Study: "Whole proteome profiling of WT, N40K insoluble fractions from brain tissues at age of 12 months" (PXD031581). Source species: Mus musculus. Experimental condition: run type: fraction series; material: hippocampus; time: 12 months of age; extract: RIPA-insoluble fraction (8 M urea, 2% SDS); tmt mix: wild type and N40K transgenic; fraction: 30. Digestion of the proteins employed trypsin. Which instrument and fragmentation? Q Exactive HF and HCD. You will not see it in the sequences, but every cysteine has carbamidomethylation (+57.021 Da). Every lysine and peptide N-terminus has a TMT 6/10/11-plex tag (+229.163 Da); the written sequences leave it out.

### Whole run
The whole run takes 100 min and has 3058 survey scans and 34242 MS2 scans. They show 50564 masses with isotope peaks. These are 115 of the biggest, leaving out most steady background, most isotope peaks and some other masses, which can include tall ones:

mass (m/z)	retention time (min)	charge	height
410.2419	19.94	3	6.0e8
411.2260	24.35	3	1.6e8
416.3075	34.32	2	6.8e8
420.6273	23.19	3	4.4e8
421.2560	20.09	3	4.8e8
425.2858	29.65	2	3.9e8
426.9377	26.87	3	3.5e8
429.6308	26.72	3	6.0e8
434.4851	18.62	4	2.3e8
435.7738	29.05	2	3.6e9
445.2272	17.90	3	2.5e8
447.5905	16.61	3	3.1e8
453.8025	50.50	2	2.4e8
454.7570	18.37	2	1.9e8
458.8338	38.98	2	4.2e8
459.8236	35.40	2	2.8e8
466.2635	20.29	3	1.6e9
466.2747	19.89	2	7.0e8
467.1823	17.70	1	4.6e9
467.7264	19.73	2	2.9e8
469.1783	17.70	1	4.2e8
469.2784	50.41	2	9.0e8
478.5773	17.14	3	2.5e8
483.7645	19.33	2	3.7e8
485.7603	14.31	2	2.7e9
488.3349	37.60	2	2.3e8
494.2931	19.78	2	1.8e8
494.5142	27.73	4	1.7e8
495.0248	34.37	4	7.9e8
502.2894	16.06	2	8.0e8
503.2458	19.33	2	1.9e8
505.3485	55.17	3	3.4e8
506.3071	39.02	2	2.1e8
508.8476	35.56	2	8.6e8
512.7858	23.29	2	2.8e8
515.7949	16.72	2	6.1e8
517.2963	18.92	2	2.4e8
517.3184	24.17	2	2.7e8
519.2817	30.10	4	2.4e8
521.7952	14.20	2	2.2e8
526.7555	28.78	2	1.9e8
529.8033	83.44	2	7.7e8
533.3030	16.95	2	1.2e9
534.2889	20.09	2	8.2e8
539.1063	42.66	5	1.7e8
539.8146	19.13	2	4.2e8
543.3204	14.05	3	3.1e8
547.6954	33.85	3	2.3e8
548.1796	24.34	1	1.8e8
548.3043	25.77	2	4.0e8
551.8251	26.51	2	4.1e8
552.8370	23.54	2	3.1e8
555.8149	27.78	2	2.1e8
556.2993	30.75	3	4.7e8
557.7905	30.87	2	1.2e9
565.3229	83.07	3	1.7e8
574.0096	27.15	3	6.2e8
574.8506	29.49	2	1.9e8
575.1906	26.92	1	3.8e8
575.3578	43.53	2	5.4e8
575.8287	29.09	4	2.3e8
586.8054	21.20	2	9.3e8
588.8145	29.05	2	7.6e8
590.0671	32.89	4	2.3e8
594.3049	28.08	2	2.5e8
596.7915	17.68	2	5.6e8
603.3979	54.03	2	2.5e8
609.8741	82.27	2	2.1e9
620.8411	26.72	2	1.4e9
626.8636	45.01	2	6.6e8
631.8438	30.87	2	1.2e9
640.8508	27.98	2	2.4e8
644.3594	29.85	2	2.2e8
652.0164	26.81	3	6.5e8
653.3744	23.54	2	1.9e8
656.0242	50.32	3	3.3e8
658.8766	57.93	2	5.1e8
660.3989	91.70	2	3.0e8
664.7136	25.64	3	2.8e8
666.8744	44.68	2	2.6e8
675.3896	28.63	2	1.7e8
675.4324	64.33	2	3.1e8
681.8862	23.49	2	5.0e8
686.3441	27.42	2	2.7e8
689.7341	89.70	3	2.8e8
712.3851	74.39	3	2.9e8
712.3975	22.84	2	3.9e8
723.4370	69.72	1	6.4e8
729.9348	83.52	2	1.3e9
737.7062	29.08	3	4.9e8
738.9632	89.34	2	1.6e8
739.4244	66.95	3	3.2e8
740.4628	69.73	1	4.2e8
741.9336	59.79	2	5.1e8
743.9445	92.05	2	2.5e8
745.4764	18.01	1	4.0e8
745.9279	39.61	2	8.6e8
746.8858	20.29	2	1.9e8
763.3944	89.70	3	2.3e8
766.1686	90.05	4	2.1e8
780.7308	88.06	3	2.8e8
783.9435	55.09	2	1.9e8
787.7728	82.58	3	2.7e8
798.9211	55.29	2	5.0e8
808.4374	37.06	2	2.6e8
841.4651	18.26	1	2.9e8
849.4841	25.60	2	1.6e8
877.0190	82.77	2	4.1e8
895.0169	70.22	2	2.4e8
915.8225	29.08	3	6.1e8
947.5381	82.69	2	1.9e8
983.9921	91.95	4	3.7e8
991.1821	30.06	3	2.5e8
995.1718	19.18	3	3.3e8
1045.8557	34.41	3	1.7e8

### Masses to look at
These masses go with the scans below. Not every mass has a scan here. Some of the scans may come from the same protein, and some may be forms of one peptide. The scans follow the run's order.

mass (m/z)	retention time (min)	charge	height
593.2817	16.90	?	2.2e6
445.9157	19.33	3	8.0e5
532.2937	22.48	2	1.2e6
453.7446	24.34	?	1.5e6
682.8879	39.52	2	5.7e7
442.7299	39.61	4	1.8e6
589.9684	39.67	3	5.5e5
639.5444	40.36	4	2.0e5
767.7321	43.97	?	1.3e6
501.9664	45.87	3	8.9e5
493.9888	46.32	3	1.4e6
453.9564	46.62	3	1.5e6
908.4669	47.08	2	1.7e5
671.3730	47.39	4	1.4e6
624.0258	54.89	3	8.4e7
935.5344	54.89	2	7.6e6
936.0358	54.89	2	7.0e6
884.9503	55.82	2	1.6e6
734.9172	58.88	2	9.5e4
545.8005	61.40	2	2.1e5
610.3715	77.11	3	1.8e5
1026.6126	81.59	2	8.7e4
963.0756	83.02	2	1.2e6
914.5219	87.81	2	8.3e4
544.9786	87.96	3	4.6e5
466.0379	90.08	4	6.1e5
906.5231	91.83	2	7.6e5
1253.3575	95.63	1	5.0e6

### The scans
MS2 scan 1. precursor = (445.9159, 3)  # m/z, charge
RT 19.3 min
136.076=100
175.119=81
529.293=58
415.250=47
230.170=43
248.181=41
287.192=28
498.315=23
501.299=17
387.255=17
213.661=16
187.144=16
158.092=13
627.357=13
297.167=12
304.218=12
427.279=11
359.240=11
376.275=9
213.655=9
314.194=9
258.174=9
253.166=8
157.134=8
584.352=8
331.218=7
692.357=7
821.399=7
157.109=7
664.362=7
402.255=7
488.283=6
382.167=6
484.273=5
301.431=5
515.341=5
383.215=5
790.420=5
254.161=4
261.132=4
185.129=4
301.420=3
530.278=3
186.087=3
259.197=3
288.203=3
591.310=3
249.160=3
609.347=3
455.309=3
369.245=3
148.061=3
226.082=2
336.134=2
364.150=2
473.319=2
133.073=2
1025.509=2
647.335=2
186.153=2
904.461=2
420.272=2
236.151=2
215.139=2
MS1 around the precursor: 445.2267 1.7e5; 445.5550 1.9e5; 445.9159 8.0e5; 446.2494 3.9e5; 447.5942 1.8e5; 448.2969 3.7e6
Labelled peaks:
* 175.12 = y1 +R
* 331.22 = y2 +R
* 515.34 = y4 +AI
* 258.17 = y4^2
* 287.19 = b1 +G
* 415.25 = b2 +Q
* 529.29 = b3 +N
* 692.36 = b4 +Y
* 821.40 = b5 +E
* 157.11 = y1-18
* 158.09 = y1-17
* 314.19 = y2-17
* 427.28 = y3-17
* 498.32 = y4-17
* 627.36 = y5-17
* 790.42 = y6-17
* 904.46 = y7-17
* 259.20 = a1
* 387.26 = a2
* 501.30 = a3
* 664.36 = a4
* 157.13 = AI-28 internal
* 185.13 = AI internal
* 364.15 = YEA internal
* 136.08 = Imm-Y
* 230.17 = whole tag
Possible sequences:
- GQNYEAIRR (confident)

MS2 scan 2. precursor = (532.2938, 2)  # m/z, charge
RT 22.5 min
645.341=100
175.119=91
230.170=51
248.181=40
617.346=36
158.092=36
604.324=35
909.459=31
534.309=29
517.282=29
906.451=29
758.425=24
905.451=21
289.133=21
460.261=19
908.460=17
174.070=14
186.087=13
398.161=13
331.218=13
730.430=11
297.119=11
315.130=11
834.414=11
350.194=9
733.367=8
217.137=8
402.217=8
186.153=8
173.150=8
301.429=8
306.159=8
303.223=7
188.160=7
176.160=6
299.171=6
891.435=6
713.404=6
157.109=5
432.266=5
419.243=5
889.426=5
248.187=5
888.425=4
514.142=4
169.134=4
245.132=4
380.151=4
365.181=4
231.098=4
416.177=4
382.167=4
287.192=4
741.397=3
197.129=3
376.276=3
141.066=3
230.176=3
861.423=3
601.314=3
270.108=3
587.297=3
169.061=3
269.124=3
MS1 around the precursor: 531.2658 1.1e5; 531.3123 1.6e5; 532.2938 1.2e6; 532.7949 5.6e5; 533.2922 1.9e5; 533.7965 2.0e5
Labelled peaks:
* 175.12 = y1 +R
* 306.16 = y2 +M
* 419.24 = y3 +L
* 604.32 = y5 +GQ
* 733.37 = y6 +E
* 331.22 = b1 +T
* 460.26 = b2 +E
* 517.28 = b3 +G
* 645.34 = b4 +Q
* 758.43 = b5 +L
* 157.11 = y1-18
* 158.09 = y1-17
* 289.13 = y2-17
* 402.22 = y3-17
* 587.30 = y5-17
* 741.40 = b5-17
* 303.22 = a1
* 432.27 = a2
* 617.35 = a4
* 730.43 = a5
* 186.09 = GQ internal
* 217.14 = LM-28 internal
* 245.13 = LM internal
* 297.12 = EGQ-18 internal
* 299.17 = GQL internal
* 315.13 = EGQ internal
* 230.17 = whole tag
Possible sequences:
- TEGQLMR (confident)

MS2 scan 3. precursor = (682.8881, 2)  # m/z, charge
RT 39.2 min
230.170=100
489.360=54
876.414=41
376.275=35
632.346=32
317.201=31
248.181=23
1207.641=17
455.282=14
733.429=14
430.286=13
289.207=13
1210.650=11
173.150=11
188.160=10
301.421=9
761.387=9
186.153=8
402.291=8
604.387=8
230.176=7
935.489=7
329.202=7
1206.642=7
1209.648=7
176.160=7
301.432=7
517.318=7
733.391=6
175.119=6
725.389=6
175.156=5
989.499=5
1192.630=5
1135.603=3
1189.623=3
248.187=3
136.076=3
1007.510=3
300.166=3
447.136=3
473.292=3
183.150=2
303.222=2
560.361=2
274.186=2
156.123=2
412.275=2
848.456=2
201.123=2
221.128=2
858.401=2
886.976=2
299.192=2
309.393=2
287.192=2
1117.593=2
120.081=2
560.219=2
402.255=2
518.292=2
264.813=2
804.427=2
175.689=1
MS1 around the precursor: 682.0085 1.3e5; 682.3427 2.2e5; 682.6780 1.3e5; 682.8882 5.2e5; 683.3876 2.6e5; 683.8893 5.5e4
Labelled peaks:
* 376.28 = y1 +K
* 489.36 = y2 +L
* 604.39 = y3 +D
* 733.43 = y4 +E
* 848.46 = y5 +D
* 935.49 = y6 +S
* 317.20 = b1 +S
* 430.29 = b2 +L
* 517.32 = b3 +S
* 632.35 = b4 +D
* 761.39 = b5 +E
* 876.41 = b6 +D
* 989.50 = b7 +L
* 412.28 = b2-18
* 858.40 = b6-18
* 289.21 = a1
* 402.29 = a2
* 733.39 = a5
* 201.12 = LS internal
* 447.14 = SDED internal
* 230.17 = whole tag
Possible sequences:
- SLSDEDLK (confident)

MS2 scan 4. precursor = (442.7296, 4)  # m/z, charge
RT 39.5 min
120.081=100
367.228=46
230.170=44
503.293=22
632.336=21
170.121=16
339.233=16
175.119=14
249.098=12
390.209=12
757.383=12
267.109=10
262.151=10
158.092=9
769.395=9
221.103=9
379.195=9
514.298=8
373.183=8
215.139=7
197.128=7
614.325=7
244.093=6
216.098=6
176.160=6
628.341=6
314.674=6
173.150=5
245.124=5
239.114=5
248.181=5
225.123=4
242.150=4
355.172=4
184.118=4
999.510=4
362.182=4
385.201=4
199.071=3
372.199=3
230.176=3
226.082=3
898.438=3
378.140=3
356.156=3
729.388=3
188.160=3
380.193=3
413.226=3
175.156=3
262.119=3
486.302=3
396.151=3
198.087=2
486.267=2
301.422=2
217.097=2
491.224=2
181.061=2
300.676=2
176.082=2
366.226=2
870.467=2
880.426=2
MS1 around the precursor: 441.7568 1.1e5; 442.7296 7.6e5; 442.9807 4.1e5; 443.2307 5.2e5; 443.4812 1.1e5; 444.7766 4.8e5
Labelled peaks:
* 175.12 = y1 +R
* 262.15 = y2 +S
* 390.21 = y3 +Q
* 503.29 = y4 +L
* 632.34 = y5 +E
* 769.40 = y6 +H
* 385.20 = y6^2
* 898.44 = y7 +E
* 367.23 = b1 +H
* 184.12 = b1^2
* 514.30 = b2 +F
* 628.34 = b3 +N
* 314.67 = b3^2
* 757.38 = b4 +E
* 379.20 = b4^2
* 870.47 = b5 +L
* 999.51 = b6 +E
* 158.09 = y1-17
* 245.12 = y2-17
* 372.20 = y3-18
* 373.18 = y3-17
* 486.27 = y4-17
* 614.33 = y5-18
* 880.43 = y7-18
* 339.23 = a1
* 486.30 = a2
* 729.39 = a4
* 198.09 = QS-18 internal
* 216.10 = QS internal
* 226.08 = NE-18 internal
* 239.11 = EH-28 internal
* 242.15 = LQ internal
* 244.09 = NE internal
* 249.10 = EH-18 internal
* 262.12 = FN internal
* 267.11 = EH internal
* 362.18 = LEH-18 internal
* 378.14 = EHE-18 internal
* 380.19 = LEH internal
* 396.15 = EHE internal
* 120.08 = Imm-F
* 230.17 = whole tag
Possible sequences:
- HFNELEHELQSR (confident)

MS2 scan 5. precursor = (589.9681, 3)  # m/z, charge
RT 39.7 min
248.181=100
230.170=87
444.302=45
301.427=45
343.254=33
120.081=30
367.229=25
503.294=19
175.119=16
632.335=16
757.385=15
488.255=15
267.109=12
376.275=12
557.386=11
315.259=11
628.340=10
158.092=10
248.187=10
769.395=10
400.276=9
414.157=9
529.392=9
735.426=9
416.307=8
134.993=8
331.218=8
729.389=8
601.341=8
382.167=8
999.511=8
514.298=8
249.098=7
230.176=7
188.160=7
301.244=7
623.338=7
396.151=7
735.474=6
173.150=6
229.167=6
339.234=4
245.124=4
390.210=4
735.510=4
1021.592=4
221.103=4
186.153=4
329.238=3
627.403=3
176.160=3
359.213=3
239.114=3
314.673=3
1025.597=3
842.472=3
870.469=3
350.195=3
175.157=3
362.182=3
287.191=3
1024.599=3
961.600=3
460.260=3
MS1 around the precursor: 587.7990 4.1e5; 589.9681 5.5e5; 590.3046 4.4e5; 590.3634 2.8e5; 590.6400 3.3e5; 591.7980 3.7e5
Same neutral mass as scan 4, at another charge and at about the same time. The peaks in common include that scan's b4, b5, b6, y1, y3, y4, y5 and y6.
Labelled peaks:
* 175.12 = y1 +R
* 390.21 = y3 +QS
* 503.29 = y4 +L
* 632.34 = y5 +E
* 769.40 = y6 +H
* 367.23 = b1 +H
* 514.30 = b2 +F
* 628.34 = b3 +N
* 314.67 = b3^2
* 757.39 = b4 +E
* 870.47 = b5 +L
* 999.51 = b6 +E
* 158.09 = y1-17
* 245.12 = y2-17
* 339.23 = a1
* 729.39 = a4
* 842.47 = a5
* 396.15 = EHE internal
* 120.08 = Imm-F
* 230.17 = whole tag
Possible sequences:
- HFNELEHELQSR (probable)

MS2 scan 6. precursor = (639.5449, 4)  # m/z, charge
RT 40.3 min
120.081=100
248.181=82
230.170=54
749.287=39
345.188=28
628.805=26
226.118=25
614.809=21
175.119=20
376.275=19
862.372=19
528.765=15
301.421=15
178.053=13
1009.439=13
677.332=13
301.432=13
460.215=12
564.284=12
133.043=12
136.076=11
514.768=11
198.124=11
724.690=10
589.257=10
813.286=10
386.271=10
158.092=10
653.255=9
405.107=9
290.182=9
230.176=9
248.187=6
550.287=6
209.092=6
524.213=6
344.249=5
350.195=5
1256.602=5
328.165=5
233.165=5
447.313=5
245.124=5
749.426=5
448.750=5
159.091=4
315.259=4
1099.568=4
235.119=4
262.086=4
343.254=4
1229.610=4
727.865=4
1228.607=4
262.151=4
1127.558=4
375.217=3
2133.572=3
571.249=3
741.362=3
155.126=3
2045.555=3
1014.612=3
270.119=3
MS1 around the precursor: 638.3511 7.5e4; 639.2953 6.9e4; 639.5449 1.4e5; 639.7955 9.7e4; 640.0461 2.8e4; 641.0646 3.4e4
Labelled peaks:
* 175.12 = y1 +R
* 262.15 = y2 +S
* 524.21 = y4 +DM(+15.99)
* 653.26 = y5 +E
* 813.29 = y6 +C
* 386.27 = b1 +R
* 749.43 = b4 +PHE
* 375.22 = b4^2
* 448.75 = b5^2 +F
* 528.77 = b6^2 +C
* 1127.56 = b7 +A
* 564.28 = b7^2
* 1256.60 = b8 +E
* 628.81 = b8^2
* 677.33 = b9^2 +P
* 741.36 = b10^2 +Q
* 158.09 = y1-17
* 245.12 = y2-17
* 345.19 = y3-64
* 460.22 = y4-64
* 589.26 = y5-64
* 749.29 = y6-64
* 862.37 = y7-64
* 1009.44 = y8-64
* 1099.57 = a7
* 1228.61 = a8
* 405.11 = CED internal
* 120.08 = Imm-F
* 133.04 = Imm-C(cam)
* 230.17 = whole tag
* 1229.61 = a8 M+1
Possible sequences:
- RPHEFCAEPQFICEDM(+15.99)SR selected as M+1 (confident)

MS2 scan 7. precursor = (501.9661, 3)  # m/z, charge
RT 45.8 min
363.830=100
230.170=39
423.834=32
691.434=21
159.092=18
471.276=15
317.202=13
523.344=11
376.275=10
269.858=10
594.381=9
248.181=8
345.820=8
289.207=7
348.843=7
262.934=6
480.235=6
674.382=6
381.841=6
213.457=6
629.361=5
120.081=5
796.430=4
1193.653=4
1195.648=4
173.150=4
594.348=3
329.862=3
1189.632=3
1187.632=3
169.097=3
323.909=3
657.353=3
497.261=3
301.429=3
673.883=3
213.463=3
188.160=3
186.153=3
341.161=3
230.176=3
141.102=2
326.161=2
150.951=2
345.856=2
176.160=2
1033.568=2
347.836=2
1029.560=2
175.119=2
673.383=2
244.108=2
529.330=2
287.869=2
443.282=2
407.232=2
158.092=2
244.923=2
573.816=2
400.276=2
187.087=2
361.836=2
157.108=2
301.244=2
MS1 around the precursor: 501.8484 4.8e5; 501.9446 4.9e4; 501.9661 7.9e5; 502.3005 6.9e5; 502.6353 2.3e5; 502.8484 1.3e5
Labelled peaks:
* 376.28 = y1 +K
* 523.34 = y2 +F
* 594.38 = y3 +A
* 691.43 = y4 +P
* 594.35 = y8^2
* 317.20 = b1 +S
* 471.28 = b3 +PG
* 657.35 = b4 +W
* 407.23 = b5^2 +R
* 796.43 = b5-17
* 289.21 = a1
* 443.28 = a3
* 629.36 = a4
* 341.16 = PGW internal
* 497.26 = PGWR internal
* 120.08 = Imm-F
* 159.09 = Imm-W
* 230.17 = whole tag
Possible sequences:
- SPGWRPAFK (confident)

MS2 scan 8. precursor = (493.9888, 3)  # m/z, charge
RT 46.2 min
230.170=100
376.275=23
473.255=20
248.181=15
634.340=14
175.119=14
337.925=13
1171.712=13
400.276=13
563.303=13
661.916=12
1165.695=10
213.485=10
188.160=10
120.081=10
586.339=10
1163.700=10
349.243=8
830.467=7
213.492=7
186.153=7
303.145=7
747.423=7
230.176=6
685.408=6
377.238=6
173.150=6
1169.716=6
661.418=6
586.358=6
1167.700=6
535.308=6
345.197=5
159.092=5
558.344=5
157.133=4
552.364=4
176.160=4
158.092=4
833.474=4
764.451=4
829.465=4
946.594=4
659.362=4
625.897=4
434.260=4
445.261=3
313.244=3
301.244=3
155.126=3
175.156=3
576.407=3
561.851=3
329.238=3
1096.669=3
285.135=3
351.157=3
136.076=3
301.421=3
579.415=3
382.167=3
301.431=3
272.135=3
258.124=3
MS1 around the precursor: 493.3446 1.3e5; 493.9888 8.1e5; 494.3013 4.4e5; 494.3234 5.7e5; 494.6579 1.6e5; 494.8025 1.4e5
Labelled peaks:
* 376.28 = y1 +K
* 552.36 = y6^2
* 377.24 = b1 +F
* 434.26 = b2 +G
* 563.30 = b3 +E
* 634.34 = b4 +A
* 747.42 = b5 +L
* 349.24 = a1
* 535.31 = a3
* 120.08 = Imm-F
* 230.17 = whole tag
Possible sequences:
- FGEALKK (confident)

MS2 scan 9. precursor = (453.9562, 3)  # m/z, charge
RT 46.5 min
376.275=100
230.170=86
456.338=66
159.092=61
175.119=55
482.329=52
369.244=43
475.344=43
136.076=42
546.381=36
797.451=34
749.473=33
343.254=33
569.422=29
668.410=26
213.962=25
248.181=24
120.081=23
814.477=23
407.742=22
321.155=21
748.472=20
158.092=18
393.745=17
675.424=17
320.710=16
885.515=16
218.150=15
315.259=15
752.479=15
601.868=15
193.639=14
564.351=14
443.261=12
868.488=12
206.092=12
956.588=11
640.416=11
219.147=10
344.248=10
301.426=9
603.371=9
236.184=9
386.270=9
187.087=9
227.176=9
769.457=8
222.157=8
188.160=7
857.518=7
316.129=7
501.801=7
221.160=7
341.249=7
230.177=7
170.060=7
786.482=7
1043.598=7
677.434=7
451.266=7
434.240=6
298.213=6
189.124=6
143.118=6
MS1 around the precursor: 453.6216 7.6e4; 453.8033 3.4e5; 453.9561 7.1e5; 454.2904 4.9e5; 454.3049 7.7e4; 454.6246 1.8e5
Labelled peaks:
* 376.28 = y1 +K
* 475.34 = y2 +V
* 546.38 = y3 +A
* 675.42 = y4 +E
* 386.27 = b1 +R
* 193.64 = b1^2
* 814.48 = b4 +LWE
* 407.74 = b4^2
* 885.52 = b5 +A
* 443.26 = b5^2
* 482.33 = b2-17
* 668.41 = b3-17
* 797.45 = b4-17
* 868.49 = b5-17
* 786.48 = a4
* 857.52 = a5
* 159.09 = Imm-W
* 230.17 = whole tag
Possible sequences:
- RLWEAVK (confident)

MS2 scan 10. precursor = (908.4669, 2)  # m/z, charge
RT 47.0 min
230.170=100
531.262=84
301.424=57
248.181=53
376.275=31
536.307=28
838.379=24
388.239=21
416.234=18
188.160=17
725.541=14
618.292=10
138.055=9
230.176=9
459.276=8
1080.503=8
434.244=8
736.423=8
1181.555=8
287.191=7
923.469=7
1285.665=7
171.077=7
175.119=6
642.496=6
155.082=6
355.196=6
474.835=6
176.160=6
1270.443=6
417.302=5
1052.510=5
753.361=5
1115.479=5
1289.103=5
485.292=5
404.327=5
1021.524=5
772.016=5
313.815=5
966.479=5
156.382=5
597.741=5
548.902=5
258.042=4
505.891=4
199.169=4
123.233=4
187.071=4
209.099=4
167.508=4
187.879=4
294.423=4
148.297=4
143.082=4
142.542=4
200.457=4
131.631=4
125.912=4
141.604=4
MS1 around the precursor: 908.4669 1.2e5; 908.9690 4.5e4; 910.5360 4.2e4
Labelled peaks:
* 376.28 = y1 +K
* 536.31 = y2 +C
* 736.42 = y4 +TV
* 1285.67 = y9
* 287.19 = b1 +G
* 416.23 = b2 +E
* 531.26 = b3 +N(+0.98)
* 618.29 = b4 +S
* 838.38 = b6 +YG
* 1080.50 = b8 +LE
* 1181.56 = b9 +T
* 388.24 = a2
* 1052.51 = a8
* 230.17 = whole tag
Possible sequences:
- GEN(+0.98)SYGLETVCK (confident)

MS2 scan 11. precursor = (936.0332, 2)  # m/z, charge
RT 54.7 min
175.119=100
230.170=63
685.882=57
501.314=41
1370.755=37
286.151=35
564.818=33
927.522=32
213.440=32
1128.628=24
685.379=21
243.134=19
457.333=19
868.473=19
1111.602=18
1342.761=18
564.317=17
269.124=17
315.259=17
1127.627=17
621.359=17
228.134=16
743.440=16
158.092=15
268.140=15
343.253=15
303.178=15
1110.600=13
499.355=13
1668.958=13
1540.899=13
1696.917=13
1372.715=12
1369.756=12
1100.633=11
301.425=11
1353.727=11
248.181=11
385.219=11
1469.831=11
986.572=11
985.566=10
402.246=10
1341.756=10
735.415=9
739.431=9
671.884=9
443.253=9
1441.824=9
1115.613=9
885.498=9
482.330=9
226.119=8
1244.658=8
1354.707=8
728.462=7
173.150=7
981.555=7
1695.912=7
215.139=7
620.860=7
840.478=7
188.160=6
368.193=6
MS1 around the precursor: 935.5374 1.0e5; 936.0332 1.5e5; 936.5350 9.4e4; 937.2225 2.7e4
Labelled peaks:
* 175.12 = y1 +R
* 303.18 = y2 +Q
* 402.25 = y3 +V
* 501.31 = y4 +V
* 743.44 = y6 +IE
* 985.57 = y8 +IE
* 343.25 = b1 +I
* 499.36 = b2 +R
* 885.50 = b5 +QEE
* 1127.63 = b7 +IE
* 564.32 = b7^2
* 620.86 = b8^2 +I
* 1369.76 = b9 +E
* 685.38 = b9^2
* 158.09 = y1-17
* 286.15 = y2-17
* 385.22 = y3-17
* 482.33 = b2-17
* 739.43 = b4-17
* 868.47 = b5-17
* 981.56 = b6-17
* 1110.60 = b7-17
* 315.26 = a1
* 1341.76 = a9
* 215.14 = EI-28 internal
* 228.13 = VQ internal
* 243.13 = EI internal
* 230.17 = whole tag
* 564.82 = b7^2 M+1
* 621.36 = b8^2 M+1
* 685.88 = b9^2 M+1
* 986.57 = y8 M+1
* 1111.60 = b7-17 M+1
* 1128.63 = b7 M+1
* 1342.76 = a9 M+1
* 1370.76 = b9 M+1
Possible sequences:
- IRQEEIEIEVVQR selected as M+1 (probable)

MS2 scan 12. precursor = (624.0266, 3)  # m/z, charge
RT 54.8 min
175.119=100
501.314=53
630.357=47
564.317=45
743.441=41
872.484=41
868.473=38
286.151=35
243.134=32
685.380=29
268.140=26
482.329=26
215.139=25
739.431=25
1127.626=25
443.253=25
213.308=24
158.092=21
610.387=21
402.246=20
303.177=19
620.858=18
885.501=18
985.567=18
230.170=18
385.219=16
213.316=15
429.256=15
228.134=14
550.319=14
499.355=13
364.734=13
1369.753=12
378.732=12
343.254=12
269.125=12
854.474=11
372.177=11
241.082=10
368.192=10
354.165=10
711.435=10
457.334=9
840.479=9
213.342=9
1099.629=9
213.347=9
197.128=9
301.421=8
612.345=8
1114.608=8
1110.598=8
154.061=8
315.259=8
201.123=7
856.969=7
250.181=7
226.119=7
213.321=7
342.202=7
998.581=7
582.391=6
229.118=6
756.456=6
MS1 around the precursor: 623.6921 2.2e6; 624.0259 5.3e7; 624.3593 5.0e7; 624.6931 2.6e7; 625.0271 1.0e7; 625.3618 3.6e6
Labelled peaks:
* 175.12 = y1 +R
* 303.18 = y2 +Q
* 402.25 = y3 +V
* 501.31 = y4 +V
* 630.36 = y5 +E
* 743.44 = y6 +I
* 872.48 = y7 +E
* 985.57 = y8 +I
* 1114.61 = y9 +E
* 343.25 = b1 +I
* 499.36 = b2 +R
* 250.18 = b2^2
* 756.46 = b4 +QE
* 378.73 = b4^2
* 885.50 = b5 +E
* 443.25 = b5^2
* 998.58 = b6 +I
* 1127.63 = b7 +E
* 564.32 = b7^2
* 620.86 = b8^2 +I
* 1369.75 = b9 +E
* 685.38 = b9^2
* 158.09 = y1-17
* 286.15 = y2-17
* 385.22 = y3-17
* 612.35 = y5-18
* 854.47 = y7-18
* 482.33 = b2-17
* 610.39 = b3-17
* 739.43 = b4-17
* 868.47 = b5-17
* 1110.60 = b7-17
* 315.26 = a1
* 1099.63 = a7
* 201.12 = EV-28 internal
* 215.14 = EI-28 internal
* 228.13 = VQ internal
* 229.12 = EV internal
* 243.13 = EI internal
* 342.20 = IEV internal
* 354.17 = EEI-18 internal
* 372.18 = EEI internal
* 230.17 = whole tag
Possible sequences:
- IRQEEIEIEVVQR (confident)

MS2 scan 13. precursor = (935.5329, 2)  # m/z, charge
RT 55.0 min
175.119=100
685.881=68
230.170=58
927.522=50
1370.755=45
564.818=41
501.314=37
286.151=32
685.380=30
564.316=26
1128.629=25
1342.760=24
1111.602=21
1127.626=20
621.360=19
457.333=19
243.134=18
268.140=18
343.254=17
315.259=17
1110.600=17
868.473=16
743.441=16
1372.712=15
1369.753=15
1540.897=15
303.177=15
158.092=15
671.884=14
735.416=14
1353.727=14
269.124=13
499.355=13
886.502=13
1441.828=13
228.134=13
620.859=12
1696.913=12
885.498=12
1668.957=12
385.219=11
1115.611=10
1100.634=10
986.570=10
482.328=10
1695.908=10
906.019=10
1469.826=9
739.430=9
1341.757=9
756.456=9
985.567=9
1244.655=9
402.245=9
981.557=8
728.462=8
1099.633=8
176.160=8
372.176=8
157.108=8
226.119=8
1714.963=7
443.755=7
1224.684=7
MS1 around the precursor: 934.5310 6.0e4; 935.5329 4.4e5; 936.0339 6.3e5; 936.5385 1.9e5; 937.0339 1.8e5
Same neutral mass as scan 12, in a different charge state and at about the same time. The peaks in common include that scan's b9, b9^2, y1, y2, y3, y4, y6 and y8.
Labelled peaks:
* 175.12 = y1 +R
* 303.18 = y2 +Q
* 402.25 = y3 +V
* 501.31 = y4 +V
* 743.44 = y6 +IE
* 985.57 = y8 +IE
* 343.25 = b1 +I
* 499.36 = b2 +R
* 756.46 = b4 +QE
* 885.50 = b5 +E
* 1127.63 = b7 +IE
* 564.32 = b7^2
* 620.86 = b8^2 +I
* 1369.75 = b9 +E
* 685.38 = b9^2
* 157.11 = y1-18
* 158.09 = y1-17
* 286.15 = y2-17
* 385.22 = y3-17
* 482.33 = b2-17
* 739.43 = b4-17
* 868.47 = b5-17
* 981.56 = b6-17
* 1110.60 = b7-17
* 315.26 = a1
* 728.46 = a4
* 1099.63 = a7
* 1341.76 = a9
* 228.13 = VQ internal
* 243.13 = EI internal
* 372.18 = EEI internal
* 230.17 = whole tag
* 886.50 = b5 M+1
* 986.57 = y8 M+1
* 1100.63 = a7 M+1
* 1111.60 = b7-17 M+1
* 1128.63 = b7 M+1
Possible sequences:
- IRQEEIEIEVVQR (confident)

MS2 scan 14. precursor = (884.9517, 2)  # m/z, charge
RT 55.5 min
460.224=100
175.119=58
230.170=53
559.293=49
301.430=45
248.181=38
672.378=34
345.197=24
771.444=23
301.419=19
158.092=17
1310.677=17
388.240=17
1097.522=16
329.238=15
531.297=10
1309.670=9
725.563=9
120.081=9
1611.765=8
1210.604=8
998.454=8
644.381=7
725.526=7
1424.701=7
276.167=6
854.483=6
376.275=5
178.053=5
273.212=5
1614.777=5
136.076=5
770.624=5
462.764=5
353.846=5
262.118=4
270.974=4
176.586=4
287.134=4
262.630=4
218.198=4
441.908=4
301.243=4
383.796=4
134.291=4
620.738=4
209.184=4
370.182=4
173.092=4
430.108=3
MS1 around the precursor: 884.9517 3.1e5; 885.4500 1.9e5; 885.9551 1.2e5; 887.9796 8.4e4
Labelled peaks:
* 175.12 = y1 +R
* 998.45 = y9
* 1097.52 = y10 +V
* 1210.60 = y11 +I
* 1309.67 = y12 +V
* 1424.70 = y13 +D
* 345.20 = b1 +D
* 460.22 = b2 +D
* 559.29 = b3 +V
* 672.38 = b4 +I
* 771.44 = b5 +V
* 158.09 = y1-17
* 287.13 = y2-17
* 854.48 = b6-18
* 531.30 = a3
* 644.38 = a4
* 173.09 = TA internal
* 262.12 = NF internal
* 120.08 = Imm-F
* 230.17 = whole tag
Possible sequences:
- DDVIVTASNFSSER (probable)

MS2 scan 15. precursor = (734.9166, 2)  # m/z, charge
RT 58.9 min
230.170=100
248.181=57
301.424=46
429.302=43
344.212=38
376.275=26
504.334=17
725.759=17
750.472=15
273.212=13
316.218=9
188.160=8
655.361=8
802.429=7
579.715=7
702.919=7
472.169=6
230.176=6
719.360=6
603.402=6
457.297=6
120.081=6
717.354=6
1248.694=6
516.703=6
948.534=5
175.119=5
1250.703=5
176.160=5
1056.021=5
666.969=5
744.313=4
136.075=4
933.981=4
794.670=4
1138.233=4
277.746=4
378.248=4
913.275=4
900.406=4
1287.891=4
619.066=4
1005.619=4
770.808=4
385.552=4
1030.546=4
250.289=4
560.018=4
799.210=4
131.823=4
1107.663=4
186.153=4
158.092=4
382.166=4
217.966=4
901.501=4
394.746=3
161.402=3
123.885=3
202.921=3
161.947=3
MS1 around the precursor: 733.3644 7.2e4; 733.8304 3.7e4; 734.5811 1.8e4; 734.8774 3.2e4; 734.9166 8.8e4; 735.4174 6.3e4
Labelled peaks:
* 376.28 = y1 +K
* 504.33 = y2 +Q
* 603.40 = y3 +V
* 750.47 = y4 +F
* 344.21 = b1 +N
* 457.30 = b2 +I
* 719.36 = b4 +M(+15.99)D
* 948.53 = y6-64
* 655.36 = b4-64
* 802.43 = b5-64
* 901.50 = b6-64
* 316.22 = a1
* 429.30 = a2
* 702.92 = p-64^2
* 120.08 = Imm-F
* 230.17 = whole tag
Possible sequences:
- NIM(+15.99)DFVQK (confident)

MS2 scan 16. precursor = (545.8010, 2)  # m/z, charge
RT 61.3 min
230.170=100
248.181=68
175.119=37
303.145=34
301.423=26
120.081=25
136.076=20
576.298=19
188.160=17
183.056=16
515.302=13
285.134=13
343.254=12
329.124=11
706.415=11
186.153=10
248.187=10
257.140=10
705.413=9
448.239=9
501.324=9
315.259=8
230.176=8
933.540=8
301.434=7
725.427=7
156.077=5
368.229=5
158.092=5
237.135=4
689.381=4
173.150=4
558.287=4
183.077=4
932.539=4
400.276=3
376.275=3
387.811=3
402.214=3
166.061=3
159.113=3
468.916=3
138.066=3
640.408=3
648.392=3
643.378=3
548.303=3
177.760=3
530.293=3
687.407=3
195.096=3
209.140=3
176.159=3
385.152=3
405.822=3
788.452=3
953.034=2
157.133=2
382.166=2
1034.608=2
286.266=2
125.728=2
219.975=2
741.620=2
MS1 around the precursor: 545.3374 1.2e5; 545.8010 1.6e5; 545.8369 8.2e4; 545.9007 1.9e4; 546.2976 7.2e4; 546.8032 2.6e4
Labelled peaks: nothing assigned
Possible sequences: unknown

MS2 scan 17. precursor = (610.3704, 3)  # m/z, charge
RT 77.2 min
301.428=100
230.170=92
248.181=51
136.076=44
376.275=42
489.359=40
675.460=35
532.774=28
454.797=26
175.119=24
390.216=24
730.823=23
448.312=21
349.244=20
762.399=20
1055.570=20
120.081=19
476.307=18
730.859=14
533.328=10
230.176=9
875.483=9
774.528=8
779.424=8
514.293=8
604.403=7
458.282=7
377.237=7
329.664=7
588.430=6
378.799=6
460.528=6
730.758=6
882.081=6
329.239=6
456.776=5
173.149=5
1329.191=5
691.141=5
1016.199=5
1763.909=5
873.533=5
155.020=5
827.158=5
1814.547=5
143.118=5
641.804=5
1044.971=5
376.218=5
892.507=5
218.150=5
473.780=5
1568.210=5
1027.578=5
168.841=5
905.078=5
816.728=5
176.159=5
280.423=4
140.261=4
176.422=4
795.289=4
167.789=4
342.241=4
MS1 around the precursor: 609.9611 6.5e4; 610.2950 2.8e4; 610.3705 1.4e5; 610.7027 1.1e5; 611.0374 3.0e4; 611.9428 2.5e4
Labelled peaks:
* 376.28 = y1 +K
* 489.36 = y2 +L
* 588.43 = y3 +V
* 675.46 = y4 +S
* 774.53 = y5 +V
* 779.42 = b4
* 390.22 = b4^2
* 892.51 = b5 +I
* 1055.57 = b6 +Y
* 762.40 = b4-17
* 875.48 = b5-17
* 1027.58 = a6
* 136.08 = Imm-Y
* 230.17 = whole tag
Possible sequences:
- TRYEIYVSVLK (confident)

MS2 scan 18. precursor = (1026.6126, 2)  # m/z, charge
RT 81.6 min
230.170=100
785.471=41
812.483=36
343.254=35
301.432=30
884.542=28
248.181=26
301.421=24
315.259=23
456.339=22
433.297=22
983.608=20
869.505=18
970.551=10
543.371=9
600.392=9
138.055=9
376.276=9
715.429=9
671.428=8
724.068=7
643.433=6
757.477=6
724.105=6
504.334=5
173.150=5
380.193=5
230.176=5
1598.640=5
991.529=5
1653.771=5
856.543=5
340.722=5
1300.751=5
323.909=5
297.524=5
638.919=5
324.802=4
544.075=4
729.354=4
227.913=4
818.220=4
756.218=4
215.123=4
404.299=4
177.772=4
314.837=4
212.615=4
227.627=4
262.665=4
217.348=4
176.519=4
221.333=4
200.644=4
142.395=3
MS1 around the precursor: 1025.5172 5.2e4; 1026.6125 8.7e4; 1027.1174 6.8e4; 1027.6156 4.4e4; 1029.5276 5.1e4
Labelled peaks:
* 376.28 = y1 +K
* 433.30 = y2 +G
* 504.33 = y3 +A
* 715.43 = y5 +PN
* 812.48 = y6 +P
* 869.51 = y7 +G
* 970.55 = y8 +T
* 343.25 = b1 +L
* 456.34 = b2 +L
* 543.37 = b3 +S
* 600.39 = b4 +G
* 671.43 = b5 +A
* 785.47 = b6 +N
* 884.54 = b7 +V
* 983.61 = b8 +V
* 315.26 = a1
* 643.43 = a5
* 757.48 = a6
* 856.54 = a7
* 380.19 = PPNA internal
* 230.17 = whole tag
Possible sequences:
- LLSGANVVVTGPPNAGK (confident)

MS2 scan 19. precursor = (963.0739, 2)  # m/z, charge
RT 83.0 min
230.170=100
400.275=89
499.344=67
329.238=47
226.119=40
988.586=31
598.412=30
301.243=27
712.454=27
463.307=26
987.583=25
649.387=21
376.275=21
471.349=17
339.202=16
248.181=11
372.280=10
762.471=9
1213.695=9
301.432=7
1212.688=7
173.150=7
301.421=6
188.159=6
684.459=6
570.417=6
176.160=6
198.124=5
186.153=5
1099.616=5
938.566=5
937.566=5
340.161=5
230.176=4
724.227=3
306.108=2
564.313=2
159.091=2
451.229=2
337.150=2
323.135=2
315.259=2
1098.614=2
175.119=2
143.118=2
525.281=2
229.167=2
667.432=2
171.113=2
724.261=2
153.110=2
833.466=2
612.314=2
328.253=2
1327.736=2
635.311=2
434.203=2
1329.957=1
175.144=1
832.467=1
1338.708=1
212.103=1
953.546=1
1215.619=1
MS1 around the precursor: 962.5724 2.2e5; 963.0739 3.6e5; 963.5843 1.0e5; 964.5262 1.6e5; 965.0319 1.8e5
Labelled peaks:
* 376.28 = y1 +K
* 463.31 = y2 +S
* 649.39 = y3 +W
* 762.47 = y4 +L
* 987.58 = y6 +PQ
* 1212.69 = y8 +PQ
* 329.24 = b1 +V
* 400.28 = b2 +A
* 499.34 = b3 +V
* 598.41 = b4 +V
* 712.45 = b5 +N
* 937.57 = b7 +PQ
* 1098.61 = y7-17
* 301.24 = a1
* 372.28 = a2
* 471.35 = a3
* 570.42 = a4
* 684.46 = a5
* 143.12 = AV-28 internal
* 171.11 = AV internal
* 198.12 = PQ-28 internal
* 212.10 = NP internal
* 226.12 = PQ internal
* 339.20 = PQL internal
* 340.16 = NPQ internal
* 451.23 = PQPQ internal
* 525.28 = PQLW internal
* 564.31 = PQPQL internal
* 612.31 = PQLWS internal
* 159.09 = Imm-W
* 230.17 = whole tag
* 938.57 = b7 M+1
* 988.59 = y6 M+1
* 1099.62 = y7-17 M+1
* 1213.70 = y8 M+1
Possible sequences:
- VAVVNPQPQLWSK selected as M+1 (confident)

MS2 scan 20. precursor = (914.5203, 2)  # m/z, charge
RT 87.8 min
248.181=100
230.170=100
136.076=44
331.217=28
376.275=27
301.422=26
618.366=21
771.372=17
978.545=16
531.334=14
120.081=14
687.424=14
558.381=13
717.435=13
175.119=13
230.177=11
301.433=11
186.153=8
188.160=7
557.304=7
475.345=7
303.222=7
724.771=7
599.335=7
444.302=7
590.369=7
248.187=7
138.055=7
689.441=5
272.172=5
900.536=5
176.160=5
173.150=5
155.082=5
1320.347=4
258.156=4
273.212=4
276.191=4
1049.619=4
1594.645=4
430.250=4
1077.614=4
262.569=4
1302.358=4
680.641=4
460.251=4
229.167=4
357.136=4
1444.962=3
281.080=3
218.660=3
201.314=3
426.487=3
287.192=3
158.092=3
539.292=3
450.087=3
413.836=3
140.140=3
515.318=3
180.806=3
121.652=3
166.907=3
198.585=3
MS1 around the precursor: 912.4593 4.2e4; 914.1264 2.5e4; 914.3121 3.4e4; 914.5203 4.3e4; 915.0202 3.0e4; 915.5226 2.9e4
Labelled peaks:
* 376.28 = y1 +K
* 475.35 = y2 +V
* 331.22 = b1 +T
* 444.30 = b2 +L
* 531.33 = b3 +S
* 618.37 = b4 +S
* 717.44 = b5 +V
* 978.55 = b7 +FN
* 1077.61 = b8 +V
* 558.38 = y3-64
* 687.42 = y4-64
* 900.54 = y6-64
* 303.22 = a1
* 590.37 = a4
* 689.44 = a5
* 1049.62 = a8
* 120.08 = Imm-F
* 230.17 = whole tag
Possible sequences:
- TLSSVFNVEM(+15.99)VK (confident)

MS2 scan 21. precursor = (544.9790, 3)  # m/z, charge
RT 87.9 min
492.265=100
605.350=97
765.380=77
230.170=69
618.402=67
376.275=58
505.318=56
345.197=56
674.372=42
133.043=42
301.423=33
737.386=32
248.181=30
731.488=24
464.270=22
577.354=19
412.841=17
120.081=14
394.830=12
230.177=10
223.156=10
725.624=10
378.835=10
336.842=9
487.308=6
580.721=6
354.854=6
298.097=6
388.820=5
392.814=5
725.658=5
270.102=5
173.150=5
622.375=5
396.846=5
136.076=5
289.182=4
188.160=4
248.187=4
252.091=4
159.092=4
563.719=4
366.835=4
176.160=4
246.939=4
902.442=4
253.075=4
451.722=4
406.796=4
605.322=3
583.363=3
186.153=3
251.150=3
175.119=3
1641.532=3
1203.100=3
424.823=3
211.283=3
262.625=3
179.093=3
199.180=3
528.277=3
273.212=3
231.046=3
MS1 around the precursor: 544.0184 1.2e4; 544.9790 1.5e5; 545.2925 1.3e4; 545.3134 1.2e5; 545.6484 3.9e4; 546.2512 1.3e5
Labelled peaks:
* 376.28 = y1 +K
* 505.32 = y2 +E
* 618.40 = y3 +L
* 731.49 = y4 +L
* 345.20 = b1 +D
* 492.27 = b2 +F
* 605.35 = b3 +I
* 765.38 = b4 +C
* 902.44 = b5 +H
* 451.72 = b5^2
* 487.31 = y2-18
* 464.27 = a2
* 577.35 = a3
* 737.39 = a4
* 223.16 = HL-28 internal
* 251.15 = HL internal
* 270.10 = CH-28 internal
* 298.10 = CH internal
* 120.08 = Imm-F
* 133.04 = Imm-C(cam)
* 230.17 = whole tag
Possible sequences:
- DFICHLLEK (confident)

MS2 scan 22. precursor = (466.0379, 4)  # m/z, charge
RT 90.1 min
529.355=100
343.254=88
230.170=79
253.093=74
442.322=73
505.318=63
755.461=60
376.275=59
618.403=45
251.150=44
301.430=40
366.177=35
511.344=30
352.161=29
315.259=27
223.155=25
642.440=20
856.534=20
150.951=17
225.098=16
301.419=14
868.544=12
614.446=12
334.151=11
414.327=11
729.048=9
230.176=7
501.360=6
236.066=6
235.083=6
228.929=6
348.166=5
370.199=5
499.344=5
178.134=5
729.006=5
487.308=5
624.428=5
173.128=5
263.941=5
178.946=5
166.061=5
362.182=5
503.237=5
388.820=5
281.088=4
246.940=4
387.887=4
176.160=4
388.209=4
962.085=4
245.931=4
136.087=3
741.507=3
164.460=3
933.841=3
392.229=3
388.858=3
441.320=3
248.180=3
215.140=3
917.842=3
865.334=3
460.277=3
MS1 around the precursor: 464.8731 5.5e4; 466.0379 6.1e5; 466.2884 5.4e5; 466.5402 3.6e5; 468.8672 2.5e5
Labelled peaks:
* 376.28 = y1 +K
* 505.32 = y2 +E
* 618.40 = y3 +L
* 755.46 = y4 +H
* 868.54 = y5 +L
* 343.25 = b1 +L
* 442.32 = b2 +V
* 529.36 = b3 +S
* 642.44 = b4 +L
* 741.51 = b5 +V
* 856.53 = b6 +D
* 487.31 = y2-18
* 511.34 = b3-18
* 624.43 = b4-18
* 315.26 = a1
* 414.33 = a2
* 501.36 = a3
* 614.45 = a4
* 223.16 = HL-28 internal
* 225.10 = DH-28 internal
* 251.15 = HL internal
* 253.09 = DH internal
* 352.16 = VDH internal
* 366.18 = DHL internal
* 388.21 = HLH internal
* 503.24 = DHLH internal
* 230.17 = whole tag
Possible sequences:
- LVSLVDHLHLEK (confident)

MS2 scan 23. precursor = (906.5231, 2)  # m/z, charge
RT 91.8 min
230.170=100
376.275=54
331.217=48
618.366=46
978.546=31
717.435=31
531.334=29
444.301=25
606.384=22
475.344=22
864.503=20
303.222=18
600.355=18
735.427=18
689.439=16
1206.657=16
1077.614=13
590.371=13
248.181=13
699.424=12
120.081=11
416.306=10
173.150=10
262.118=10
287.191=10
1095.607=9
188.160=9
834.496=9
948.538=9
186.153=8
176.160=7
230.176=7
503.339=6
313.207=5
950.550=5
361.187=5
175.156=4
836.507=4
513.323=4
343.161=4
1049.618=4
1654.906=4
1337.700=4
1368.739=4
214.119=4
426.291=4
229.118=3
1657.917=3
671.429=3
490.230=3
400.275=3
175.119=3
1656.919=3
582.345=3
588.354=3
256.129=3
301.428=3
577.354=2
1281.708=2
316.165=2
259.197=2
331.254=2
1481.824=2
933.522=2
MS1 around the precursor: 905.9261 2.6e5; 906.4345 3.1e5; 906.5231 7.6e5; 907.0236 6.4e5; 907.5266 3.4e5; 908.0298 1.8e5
Compared with scan 20, this peptide measures about 15.99 Da lighter. The peaks in common include scan 20's b2, b3, b4, b5, b7, b8, y1 and y2.
Labelled peaks:
* 376.28 = y1 +K
* 475.34 = y2 +V
* 606.38 = y3 +M
* 735.43 = y4 +E
* 834.50 = y5 +V
* 948.54 = y6 +N
* 1095.61 = y7 +F
* 1281.71 = y9 +SV
* 1368.74 = y10 +S
* 1481.82 = y11 +L
* 331.22 = b1 +T
* 444.30 = b2 +L
* 531.33 = b3 +S
* 618.37 = b4 +S
* 717.44 = b5 +V
* 864.50 = b6 +F
* 978.55 = b7 +N
* 1077.61 = b8 +V
* 1206.66 = b9 +E
* 1337.70 = b10 +M
* 426.29 = b2-18
* 513.32 = b3-18
* 600.36 = b4-18
* 699.42 = b5-18
* 303.22 = a1
* 416.31 = a2
* 503.34 = a3
* 590.37 = a4
* 689.44 = a5
* 836.51 = a6
* 950.55 = a7
* 1049.62 = a8
* 214.12 = NV internal
* 229.12 = VE internal
* 262.12 = FN internal
* 343.16 = NVE internal
* 361.19 = VFN internal
* 490.23 = FNVE internal
* 120.08 = Imm-F
* 230.17 = whole tag
Possible sequences:
- TLSSVFNVEMVK (confident)

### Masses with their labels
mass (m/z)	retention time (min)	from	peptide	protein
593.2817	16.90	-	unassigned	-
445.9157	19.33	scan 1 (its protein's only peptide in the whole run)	GQNYEAIRR	Capn12 (rests on one peptide)
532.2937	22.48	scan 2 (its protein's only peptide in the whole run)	TEGQLMR	Amot (rests on one peptide)
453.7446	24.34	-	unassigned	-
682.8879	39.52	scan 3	SLSDEDLK	Psd3
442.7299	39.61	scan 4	HFNELEHELQSR	Atg9a
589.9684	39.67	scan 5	HFNELEHELQSR	Atg9a
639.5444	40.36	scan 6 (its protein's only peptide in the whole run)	RPHEFCAEPQFICEDM(+15.99)SR selected as M+1	Capn12 (rests on one peptide)
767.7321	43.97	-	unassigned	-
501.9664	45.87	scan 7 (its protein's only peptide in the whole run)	SPGWRPAFK	Slc12a2 (rests on one peptide)
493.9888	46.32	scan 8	FGEALKK	Naa15
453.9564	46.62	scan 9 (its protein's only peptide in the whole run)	RLWEAVK	Tnk2 (rests on one peptide)
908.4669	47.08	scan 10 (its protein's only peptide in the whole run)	GEN(+0.98)SYGLETVCK	Mtmr2 (rests on one peptide)
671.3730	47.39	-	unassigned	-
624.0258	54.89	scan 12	IRQEEIEIEVVQR	Flot2
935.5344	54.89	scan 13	IRQEEIEIEVVQR	Flot2
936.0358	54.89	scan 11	IRQEEIEIEVVQR selected as M+1	Flot2
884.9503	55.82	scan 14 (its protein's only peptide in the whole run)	DDVIVTASNFSSER	Gtpbp1 (rests on one peptide)
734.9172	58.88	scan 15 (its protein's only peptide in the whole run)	NIM(+15.99)DFVQK	Tspan15 (rests on one peptide)
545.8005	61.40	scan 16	unassigned	-
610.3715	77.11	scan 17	TRYEIYVSVLK	Psd3
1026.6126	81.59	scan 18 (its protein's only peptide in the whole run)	LLSGANVVVTGPPNAGK	Gtpbp3 (rests on one peptide)
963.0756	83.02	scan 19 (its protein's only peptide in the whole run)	VAVVNPQPQLWSK selected as M+1	Raph1 (rests on one peptide)
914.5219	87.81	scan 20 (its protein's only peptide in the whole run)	TLSSVFNVEM(+15.99)VK	Atpaf1 (rests on one peptide)
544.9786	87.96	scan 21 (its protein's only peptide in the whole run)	DFICHLLEK	Camk1g (rests on one peptide)
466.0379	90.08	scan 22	LVSLVDHLHLEK	Mybbp1a
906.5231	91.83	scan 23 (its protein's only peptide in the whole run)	TLSSVFNVEMVK	Atpaf1 (rests on one peptide)
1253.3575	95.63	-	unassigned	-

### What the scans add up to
- Scans 1 and 6: 2 peptides of Calpain-12 (Capn12, Q9ER56). These scans cover residues 29-37 and 77-94 of its 720 residues.
- Scans 3 and 17: 2 peptides of PH and SEC7 domain-containing protein 3 (Psd3, Q2PFD7). These scans cover residues 825-832 and 968-978 of its 1037 residues.